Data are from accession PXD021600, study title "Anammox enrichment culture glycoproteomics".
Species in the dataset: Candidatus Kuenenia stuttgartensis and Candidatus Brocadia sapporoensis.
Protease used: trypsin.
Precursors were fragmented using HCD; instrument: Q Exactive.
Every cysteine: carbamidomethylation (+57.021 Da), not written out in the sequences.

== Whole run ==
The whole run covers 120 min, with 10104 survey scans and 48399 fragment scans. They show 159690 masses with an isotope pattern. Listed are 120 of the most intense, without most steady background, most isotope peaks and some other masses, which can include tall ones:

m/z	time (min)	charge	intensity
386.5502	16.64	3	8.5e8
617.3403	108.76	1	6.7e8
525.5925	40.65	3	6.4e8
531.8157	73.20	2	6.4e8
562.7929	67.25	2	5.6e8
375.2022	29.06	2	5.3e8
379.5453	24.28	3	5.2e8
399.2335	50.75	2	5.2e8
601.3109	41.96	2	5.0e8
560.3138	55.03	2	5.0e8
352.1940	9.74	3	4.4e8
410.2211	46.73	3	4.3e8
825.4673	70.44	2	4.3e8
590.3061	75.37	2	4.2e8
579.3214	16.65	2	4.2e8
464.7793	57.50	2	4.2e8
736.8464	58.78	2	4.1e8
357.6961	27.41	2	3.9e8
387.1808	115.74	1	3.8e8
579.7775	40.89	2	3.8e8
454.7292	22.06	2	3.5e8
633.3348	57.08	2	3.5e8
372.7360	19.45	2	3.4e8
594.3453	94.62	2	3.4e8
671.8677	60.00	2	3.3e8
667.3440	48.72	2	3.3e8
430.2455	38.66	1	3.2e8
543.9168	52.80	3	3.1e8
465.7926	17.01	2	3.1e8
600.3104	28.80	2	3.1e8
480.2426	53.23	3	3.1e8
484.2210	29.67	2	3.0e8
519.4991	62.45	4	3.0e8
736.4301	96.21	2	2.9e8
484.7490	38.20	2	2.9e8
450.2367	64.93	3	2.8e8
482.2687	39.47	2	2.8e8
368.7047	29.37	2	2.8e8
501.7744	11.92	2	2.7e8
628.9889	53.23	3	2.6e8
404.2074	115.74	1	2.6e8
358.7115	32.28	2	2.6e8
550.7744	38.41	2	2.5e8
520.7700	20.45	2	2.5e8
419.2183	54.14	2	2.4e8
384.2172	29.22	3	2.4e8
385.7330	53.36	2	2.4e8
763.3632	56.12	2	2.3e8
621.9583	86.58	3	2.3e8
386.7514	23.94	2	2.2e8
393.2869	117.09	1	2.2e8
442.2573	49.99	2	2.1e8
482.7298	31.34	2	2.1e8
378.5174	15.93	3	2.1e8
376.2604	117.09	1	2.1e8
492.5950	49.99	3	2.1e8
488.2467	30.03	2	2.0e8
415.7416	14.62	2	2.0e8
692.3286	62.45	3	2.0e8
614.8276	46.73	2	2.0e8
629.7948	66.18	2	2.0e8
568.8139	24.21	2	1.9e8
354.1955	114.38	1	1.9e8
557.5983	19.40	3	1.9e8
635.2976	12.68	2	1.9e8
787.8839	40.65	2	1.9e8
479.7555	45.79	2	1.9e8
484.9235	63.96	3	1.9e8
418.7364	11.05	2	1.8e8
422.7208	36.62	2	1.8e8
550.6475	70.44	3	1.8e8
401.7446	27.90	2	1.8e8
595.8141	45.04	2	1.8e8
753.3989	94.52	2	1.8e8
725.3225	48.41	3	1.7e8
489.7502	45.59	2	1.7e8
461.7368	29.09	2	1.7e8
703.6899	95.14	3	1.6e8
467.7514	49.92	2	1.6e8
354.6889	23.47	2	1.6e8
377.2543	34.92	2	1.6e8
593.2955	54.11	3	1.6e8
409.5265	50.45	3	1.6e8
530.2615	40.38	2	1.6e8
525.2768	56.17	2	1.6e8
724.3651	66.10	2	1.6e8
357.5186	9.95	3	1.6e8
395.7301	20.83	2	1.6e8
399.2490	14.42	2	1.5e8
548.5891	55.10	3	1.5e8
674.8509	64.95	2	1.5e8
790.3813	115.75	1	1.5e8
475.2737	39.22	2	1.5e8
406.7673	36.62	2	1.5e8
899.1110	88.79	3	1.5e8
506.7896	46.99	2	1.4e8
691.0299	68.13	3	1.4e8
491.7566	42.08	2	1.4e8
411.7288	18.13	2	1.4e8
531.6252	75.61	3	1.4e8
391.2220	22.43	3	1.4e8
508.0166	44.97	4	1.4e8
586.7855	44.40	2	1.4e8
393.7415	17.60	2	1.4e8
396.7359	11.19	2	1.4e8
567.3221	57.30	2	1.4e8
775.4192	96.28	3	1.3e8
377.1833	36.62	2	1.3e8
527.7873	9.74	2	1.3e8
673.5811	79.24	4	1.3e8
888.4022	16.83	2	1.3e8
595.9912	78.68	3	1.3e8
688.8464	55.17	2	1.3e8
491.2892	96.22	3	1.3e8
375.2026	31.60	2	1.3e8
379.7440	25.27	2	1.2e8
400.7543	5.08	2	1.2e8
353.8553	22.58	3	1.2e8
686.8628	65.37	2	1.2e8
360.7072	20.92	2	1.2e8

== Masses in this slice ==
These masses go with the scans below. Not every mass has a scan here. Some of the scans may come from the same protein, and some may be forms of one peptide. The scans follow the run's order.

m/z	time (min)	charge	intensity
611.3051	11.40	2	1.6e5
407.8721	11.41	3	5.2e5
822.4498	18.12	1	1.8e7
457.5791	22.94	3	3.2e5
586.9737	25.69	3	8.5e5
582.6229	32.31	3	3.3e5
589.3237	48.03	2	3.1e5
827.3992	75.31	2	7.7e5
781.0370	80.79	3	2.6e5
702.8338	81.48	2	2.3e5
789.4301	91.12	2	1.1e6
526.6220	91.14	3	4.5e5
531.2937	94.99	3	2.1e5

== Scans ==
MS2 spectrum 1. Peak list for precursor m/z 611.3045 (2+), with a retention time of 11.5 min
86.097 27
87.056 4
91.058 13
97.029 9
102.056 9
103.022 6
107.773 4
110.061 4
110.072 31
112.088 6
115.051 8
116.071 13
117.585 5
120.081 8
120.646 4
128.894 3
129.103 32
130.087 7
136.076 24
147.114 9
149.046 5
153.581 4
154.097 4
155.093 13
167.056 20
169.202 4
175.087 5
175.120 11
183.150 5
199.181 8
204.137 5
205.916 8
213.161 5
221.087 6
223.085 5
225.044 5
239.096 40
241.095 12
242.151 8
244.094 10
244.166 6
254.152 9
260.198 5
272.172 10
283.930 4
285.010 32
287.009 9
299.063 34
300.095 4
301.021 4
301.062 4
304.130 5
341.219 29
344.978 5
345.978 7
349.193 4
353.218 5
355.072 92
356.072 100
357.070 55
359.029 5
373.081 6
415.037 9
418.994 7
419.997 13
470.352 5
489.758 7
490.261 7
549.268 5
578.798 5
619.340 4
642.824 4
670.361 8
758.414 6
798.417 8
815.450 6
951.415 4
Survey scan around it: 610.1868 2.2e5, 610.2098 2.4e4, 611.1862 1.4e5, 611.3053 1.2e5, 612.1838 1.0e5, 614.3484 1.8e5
Best match: GGEYGATTGRPR - 0.90
Labelled peaks:
175.120  y1 +R
272.172  y2 +P
758.414  y7
815.450  y8 +G
489.758  y9 2+ +Y
115.051  b2 +GG
244.094  b3 +E
670.361  y6-NH3
798.417  y8-NH3
87.056  a2
102.056  immonium E
112.088  immonium R-NH3
136.076  immonium Y
490.261  y9 2+ M+1

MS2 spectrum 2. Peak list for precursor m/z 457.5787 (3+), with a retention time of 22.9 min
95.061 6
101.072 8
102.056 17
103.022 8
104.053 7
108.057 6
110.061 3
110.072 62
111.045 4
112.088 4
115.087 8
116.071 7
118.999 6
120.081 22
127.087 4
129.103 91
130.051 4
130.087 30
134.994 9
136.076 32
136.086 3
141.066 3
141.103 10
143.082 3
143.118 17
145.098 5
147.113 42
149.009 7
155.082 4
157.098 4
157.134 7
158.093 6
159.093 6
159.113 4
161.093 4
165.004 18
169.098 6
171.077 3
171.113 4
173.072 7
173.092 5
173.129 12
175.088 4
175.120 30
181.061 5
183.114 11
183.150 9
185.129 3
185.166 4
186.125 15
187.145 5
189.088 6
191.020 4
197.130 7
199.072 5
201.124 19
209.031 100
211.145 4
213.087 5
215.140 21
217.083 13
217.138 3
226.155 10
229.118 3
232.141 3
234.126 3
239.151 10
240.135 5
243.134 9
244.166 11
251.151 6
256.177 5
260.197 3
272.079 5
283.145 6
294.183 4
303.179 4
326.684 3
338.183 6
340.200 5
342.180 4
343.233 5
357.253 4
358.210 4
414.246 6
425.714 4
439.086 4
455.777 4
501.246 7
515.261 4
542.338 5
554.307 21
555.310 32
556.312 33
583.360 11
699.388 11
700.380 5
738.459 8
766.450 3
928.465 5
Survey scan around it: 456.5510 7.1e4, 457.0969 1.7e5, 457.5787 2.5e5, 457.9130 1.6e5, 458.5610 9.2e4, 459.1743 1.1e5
Best match: IEVTSEEPKNPK - 0.90
Labelled peaks:
147.113  y1 +K
244.166  y2 +P
358.210  y3 +N
583.360  y5 +PK
928.465  y8 +SEE
515.261  y9 2+ +T
243.134  b2 +IE
129.103  y1-H2O
130.087  y1-NH3
226.155  y2-H2O
340.200  y3-H2O
215.140  a2
102.056  immonium E

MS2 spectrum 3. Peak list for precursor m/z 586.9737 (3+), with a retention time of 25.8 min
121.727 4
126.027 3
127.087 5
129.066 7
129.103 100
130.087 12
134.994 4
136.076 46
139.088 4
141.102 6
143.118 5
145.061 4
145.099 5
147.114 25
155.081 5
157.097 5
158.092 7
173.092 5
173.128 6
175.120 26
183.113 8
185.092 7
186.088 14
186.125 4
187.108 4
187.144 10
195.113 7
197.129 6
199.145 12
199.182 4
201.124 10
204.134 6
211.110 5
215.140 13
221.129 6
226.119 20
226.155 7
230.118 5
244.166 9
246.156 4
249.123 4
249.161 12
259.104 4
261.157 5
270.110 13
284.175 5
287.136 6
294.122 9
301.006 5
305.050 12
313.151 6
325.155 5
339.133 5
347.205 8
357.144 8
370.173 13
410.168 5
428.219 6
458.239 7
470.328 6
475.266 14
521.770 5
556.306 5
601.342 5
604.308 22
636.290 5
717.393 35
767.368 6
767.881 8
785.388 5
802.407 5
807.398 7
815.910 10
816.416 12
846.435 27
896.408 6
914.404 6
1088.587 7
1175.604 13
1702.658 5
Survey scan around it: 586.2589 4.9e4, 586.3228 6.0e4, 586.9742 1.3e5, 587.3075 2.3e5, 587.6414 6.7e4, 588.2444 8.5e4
Best match: KPGDSVSNKELEQATR - 0.99
Labelled peaks:
175.120  y1 +R
347.205  y3 +AT
475.266  y4 +Q
604.308  y5 +E
717.393  y6 +L
846.435  y7 +E
1088.587  y9 +NK
1175.604  y10 +S
815.910  y15 2+
226.155  b2 +KP
785.388  b8
521.770  b10 2+ +KE
158.092  y1-NH3
458.239  y4-NH3
807.398  y15-NH3 2+
270.110  int(PGD)
357.144  int(PGDS)
816.416  y15 2+ M+1

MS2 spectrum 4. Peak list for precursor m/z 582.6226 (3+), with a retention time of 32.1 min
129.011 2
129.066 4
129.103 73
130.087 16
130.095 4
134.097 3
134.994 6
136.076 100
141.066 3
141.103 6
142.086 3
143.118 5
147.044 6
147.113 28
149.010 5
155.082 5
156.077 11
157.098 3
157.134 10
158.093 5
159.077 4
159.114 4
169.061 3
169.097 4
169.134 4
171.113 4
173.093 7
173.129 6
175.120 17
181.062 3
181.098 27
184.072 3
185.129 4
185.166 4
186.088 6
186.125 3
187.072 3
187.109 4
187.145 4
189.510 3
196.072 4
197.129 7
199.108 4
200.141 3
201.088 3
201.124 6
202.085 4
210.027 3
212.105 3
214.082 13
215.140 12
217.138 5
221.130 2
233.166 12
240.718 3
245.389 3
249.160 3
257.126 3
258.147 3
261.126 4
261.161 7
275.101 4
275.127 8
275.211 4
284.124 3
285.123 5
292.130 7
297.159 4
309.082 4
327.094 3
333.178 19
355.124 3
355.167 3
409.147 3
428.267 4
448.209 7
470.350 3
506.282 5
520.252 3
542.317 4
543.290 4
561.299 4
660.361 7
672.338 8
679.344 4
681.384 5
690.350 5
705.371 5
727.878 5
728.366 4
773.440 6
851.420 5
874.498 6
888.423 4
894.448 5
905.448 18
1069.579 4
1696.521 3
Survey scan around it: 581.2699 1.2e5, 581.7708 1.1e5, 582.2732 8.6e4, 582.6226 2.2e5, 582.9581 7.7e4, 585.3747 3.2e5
Best match: YQGGSNAGHTIVIDGEK - 0.99
Labelled peaks:
147.113  y1 +K
333.178  y3 +GE
448.209  y4 +D
660.361  y6 +VI
773.440  y7 +I
874.498  y8 +T
506.282  y9 2+ +H
727.878  y15 2+
292.130  b2 +YQ
129.103  y1-H2O
130.087  y1-NH3
258.147  y2-H2O
543.290  y5-H2O
561.299  y11-H2O 2+
690.350  y14-H2O 2+
275.101  b2-NH3
184.072  int(GGS-H2O)
202.085  int(GGS)
136.076  immonium Y

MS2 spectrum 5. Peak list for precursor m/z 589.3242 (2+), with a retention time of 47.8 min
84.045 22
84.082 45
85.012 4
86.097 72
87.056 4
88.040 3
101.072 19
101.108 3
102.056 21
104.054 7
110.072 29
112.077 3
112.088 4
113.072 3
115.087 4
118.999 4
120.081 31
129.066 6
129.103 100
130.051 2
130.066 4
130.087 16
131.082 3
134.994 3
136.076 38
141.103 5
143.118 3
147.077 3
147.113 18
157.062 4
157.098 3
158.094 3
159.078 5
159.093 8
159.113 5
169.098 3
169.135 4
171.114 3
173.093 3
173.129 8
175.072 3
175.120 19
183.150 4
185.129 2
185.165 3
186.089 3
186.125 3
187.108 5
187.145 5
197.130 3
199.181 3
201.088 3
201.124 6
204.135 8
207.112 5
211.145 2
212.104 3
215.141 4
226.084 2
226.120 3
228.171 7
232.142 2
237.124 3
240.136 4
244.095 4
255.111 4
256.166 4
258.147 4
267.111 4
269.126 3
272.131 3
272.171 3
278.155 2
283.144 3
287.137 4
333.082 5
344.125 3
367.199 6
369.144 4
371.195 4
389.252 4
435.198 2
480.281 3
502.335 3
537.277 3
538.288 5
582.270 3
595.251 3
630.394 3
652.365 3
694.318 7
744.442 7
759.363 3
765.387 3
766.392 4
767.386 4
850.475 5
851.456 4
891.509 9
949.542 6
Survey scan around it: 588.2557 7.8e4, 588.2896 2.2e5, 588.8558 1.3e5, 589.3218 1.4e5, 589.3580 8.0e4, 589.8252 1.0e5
Best match: TGQFNQITLR - 0.99
Labelled peaks:
175.120  y1 +R
389.252  y3 +TL
502.335  y4 +I
630.394  y5 +Q
744.442  y6 +N
891.509  y7 +F
159.078  b2 +TG
287.137  b3 +Q
158.094  y1-NH3
269.126  b3-H2O
131.082  a2
84.045  immonium Q-NH3
86.097  immonium L/I
87.056  immonium N
101.072  immonium Q
112.088  immonium R-NH3
120.081  immonium F

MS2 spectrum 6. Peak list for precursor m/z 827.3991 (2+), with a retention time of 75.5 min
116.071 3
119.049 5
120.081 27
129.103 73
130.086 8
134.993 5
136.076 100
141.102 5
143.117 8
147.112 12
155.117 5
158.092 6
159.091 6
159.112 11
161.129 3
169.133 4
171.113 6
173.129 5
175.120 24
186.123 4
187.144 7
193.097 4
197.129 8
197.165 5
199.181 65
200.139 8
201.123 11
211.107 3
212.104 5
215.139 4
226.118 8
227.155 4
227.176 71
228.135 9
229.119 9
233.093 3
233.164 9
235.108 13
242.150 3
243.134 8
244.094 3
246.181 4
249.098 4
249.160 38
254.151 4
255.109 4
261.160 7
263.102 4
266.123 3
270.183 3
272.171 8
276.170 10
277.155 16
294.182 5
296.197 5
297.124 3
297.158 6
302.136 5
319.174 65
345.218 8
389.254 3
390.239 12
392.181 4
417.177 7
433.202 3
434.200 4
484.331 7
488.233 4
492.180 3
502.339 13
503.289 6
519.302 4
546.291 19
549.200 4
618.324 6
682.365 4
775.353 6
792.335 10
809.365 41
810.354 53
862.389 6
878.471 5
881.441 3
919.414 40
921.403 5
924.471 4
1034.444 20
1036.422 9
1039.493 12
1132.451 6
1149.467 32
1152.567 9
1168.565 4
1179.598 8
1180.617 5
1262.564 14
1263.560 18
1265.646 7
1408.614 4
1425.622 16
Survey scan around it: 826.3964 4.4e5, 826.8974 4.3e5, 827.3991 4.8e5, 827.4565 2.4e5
Best match: no confident match
A peptide near this m/z would explain some peaks: ILYLDDGSNDREEL/2 at m/z 826.40, with b2 227.176, b3 390.239, y4 546.291, y6 775.353, y7 862.389, y8 919.414, y9 1034.444, y10 1149.467, y12 1425.622

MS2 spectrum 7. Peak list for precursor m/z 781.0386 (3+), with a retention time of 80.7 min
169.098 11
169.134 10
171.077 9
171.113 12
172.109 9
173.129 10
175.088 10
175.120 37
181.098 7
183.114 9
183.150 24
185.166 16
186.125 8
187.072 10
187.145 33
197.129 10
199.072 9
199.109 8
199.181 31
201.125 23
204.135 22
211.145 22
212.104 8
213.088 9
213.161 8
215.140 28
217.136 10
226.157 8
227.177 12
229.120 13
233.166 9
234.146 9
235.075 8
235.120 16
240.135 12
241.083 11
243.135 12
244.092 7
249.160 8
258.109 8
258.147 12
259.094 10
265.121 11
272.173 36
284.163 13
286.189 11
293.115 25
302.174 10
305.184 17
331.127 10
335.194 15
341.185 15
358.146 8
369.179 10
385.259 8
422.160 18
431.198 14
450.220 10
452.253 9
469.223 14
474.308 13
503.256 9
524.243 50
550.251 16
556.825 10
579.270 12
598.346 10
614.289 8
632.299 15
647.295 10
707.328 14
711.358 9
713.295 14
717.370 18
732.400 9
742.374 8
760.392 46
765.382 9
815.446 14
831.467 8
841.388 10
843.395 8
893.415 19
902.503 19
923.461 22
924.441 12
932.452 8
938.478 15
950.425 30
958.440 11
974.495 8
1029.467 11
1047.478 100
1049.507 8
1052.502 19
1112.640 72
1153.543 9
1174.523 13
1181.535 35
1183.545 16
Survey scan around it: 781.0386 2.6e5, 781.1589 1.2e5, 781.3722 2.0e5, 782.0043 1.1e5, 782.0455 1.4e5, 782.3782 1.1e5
Best match: KEYEPIYEELPGWQEDTSK - 0.99
Labelled peaks:
234.146  y2 +SK
335.194  y3 +T
450.220  y4 +D
579.270  y5 +E
707.328  y6 +Q
893.415  y7 +W
950.425  y8 +G
1047.478  y9 +P
524.243  y9 2+
258.147  b2 +KE
550.251  b4 +YE
647.295  b5 +P
760.392  b6 +I
923.461  b7 +Y
1052.502  b8 +E
1181.535  b9 +E
1029.467  y9-H2O
240.135  b2-H2O
742.374  b6-H2O
732.400  a6
1153.543  a9
422.160  int(EYE)
469.223  int(PGWQ)
503.256  int(YEPI)
632.299  int(PIYEE)
713.295  int(PGWQED)

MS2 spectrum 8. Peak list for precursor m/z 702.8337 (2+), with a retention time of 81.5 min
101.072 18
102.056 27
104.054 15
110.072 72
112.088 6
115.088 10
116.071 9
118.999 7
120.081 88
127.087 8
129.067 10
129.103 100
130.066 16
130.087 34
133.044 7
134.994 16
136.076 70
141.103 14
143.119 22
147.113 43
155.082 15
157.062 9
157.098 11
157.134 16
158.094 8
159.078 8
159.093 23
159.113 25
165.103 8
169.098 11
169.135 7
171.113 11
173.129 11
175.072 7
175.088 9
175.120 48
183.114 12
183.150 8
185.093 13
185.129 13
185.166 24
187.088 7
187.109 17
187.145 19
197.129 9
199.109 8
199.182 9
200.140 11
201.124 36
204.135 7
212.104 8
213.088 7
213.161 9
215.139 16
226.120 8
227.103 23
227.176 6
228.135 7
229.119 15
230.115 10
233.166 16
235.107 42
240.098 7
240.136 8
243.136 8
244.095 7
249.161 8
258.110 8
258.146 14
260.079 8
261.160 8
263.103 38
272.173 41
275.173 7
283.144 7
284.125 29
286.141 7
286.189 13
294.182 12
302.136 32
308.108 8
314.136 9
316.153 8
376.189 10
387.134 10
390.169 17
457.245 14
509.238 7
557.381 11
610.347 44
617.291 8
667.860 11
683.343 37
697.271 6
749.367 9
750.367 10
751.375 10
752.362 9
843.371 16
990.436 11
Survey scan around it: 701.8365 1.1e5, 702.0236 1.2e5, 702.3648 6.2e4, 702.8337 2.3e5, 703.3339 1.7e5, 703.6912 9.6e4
Best match: VSDLFCPEYFK - 0.98
Labelled peaks:
147.113  y1 +K
294.182  y2 +F
457.245  y3 +Y
683.343  y5 +PE
843.371  y6 +C
990.436  y7 +F
187.109  b2 +VS
302.136  b3 +D
129.103  y1-H2O
130.087  y1-NH3
169.098  b2-H2O
284.125  b3-H2O
159.113  a2
316.153  int(SDL)
376.189  int(DLF)
387.134  int(CPE)
390.169  int(PEY)
102.056  immonium E
120.081  immonium F
133.044  immonium C(cam)
136.076  immonium Y

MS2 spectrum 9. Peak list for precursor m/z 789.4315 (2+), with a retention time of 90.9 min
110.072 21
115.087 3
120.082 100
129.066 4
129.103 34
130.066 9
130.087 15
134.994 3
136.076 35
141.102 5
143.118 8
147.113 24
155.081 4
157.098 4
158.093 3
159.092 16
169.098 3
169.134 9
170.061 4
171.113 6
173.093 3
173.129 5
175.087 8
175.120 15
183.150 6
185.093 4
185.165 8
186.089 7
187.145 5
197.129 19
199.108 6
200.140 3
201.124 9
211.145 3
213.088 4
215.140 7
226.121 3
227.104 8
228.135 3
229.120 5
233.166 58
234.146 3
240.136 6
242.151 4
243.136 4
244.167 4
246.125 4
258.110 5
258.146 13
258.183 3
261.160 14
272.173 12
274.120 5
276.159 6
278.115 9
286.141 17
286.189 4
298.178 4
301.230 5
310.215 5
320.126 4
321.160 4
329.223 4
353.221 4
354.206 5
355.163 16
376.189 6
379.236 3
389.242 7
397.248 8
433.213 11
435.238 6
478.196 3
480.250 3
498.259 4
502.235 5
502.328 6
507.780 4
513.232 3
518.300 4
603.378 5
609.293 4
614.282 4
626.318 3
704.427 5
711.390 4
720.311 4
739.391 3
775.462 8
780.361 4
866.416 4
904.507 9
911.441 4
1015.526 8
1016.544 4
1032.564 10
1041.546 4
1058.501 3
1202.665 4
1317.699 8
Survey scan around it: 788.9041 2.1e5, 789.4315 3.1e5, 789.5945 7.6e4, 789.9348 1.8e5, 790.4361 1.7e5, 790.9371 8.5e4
Best match: FIDGIQEATTLIEK - 0.99
Labelled peaks:
147.113  y1 +K
276.159  y2 +E
389.242  y3 +I
502.328  y4 +L
603.378  y5 +T
704.427  y6 +T
775.462  y7 +A
904.507  y8 +E
1032.564  y9 +Q
1202.665  y11 +GI
1317.699  y12 +D
261.160  b2 +FI
376.189  b3 +D
433.213  b4 +G
129.103  y1-H2O
130.087  y1-NH3
258.146  y2-H2O
1015.526  y9-NH3
507.780  y9-H2O 2+
233.166  a2
286.141  int(IDG)
120.082  immonium F

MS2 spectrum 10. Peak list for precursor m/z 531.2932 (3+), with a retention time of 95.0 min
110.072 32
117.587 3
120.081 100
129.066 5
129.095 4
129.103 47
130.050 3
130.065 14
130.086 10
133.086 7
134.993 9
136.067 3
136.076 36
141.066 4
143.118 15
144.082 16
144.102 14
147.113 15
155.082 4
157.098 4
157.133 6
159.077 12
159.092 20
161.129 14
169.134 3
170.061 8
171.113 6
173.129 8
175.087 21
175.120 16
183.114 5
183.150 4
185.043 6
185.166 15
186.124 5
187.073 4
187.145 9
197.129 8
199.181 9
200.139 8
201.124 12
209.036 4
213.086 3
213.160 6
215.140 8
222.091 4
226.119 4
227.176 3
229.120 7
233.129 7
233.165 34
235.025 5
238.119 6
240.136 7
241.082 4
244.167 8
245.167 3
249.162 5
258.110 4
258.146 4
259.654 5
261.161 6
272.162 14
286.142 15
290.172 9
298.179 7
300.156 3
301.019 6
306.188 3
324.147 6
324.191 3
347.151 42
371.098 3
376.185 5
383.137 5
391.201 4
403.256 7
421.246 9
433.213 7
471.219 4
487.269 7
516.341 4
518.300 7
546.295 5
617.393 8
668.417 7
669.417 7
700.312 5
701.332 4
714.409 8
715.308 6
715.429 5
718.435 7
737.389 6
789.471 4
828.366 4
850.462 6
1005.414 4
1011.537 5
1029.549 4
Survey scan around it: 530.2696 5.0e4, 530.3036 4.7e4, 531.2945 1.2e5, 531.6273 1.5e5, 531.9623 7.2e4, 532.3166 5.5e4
Against scan 9, the neutral mass is about 14.01 Da heavier. Shared peaks include that scan's b2, b3, b4 and y1. Shifted by that mass: scan 9's y2 to 290.172, y3 to 403.256, y4 to 516.341, y5 to 617.393, y6 to 718.435.
Best match: FIDGIQEATTLIE(me)K - 0.70; alternatively FIDGIQEATTLIEK(me) - 0.05; alternatively none of these - 0.25
These differ only in where the modification sits.
Labelled peaks for the leading candidate:
147.113  y1 +K
290.172  y2 +E(me)
403.256  y3 +I
516.341  y4 +L
617.393  y5 +T
718.435  y6 +T
789.471  y7 +A
261.161  b2 +FI
376.185  b3 +D
433.213  b4 +G
546.295  b5 +I
129.103  y1-H2O
130.086  y1-NH3
272.162  y2-H2O
1029.549  y9-NH3
233.165  a2
518.300  a5
286.142  int(IDG)
120.081  immonium F

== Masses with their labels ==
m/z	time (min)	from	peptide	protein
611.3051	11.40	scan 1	GGEYGATTGRPR	purA
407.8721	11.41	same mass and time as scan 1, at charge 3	GGEYGATTGRPR	purA
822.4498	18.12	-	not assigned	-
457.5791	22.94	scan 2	IEVTSEEPKNPK	CBS domain-containing protein (Q1Q3V8)
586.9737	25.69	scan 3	KPGDSVSNKELEQATR	CBS domain-containing protein (Q1Q3V8)
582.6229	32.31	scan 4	YQGGSNAGHTIVIDGEK	purA
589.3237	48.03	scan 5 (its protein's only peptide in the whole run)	TGQFNQITLR	treZ (rests on one peptide)
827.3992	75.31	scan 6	not assigned	-
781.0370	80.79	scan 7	KEYEPIYEELPGWQEDTSK	purA
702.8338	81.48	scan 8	VSDLFCPEYFK	purA
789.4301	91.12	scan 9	FIDGIQEATTLIEK	CBS domain-containing protein (Q1Q3V8)
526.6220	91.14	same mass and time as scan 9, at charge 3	FIDGIQEATTLIEK	CBS domain-containing protein (Q1Q3V8)
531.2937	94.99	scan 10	FIDGIQEATTLIE(me)K (uncertain)	CBS domain-containing protein (Q1Q3V8), if the peptide is right

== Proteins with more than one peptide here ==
- Scans 1, 4, 7 and 8: 4 peptides of Adenylosuccinate synthetase (purA, Q1PYE7, Kuenenia stuttgartiensis). These scans cover residues 34-50, 149-159, 295-306 and 366-384 of its 426 residues.
- Scans 2, 3 and 9: 3 peptides of CBS domain-containing protein (kuste3937, Q1Q3V8, Kuenenia stuttgartiensis). These scans cover residues 295-310, 328-339 and 368-381 of its 396 residues. Scan 10 may belong here too.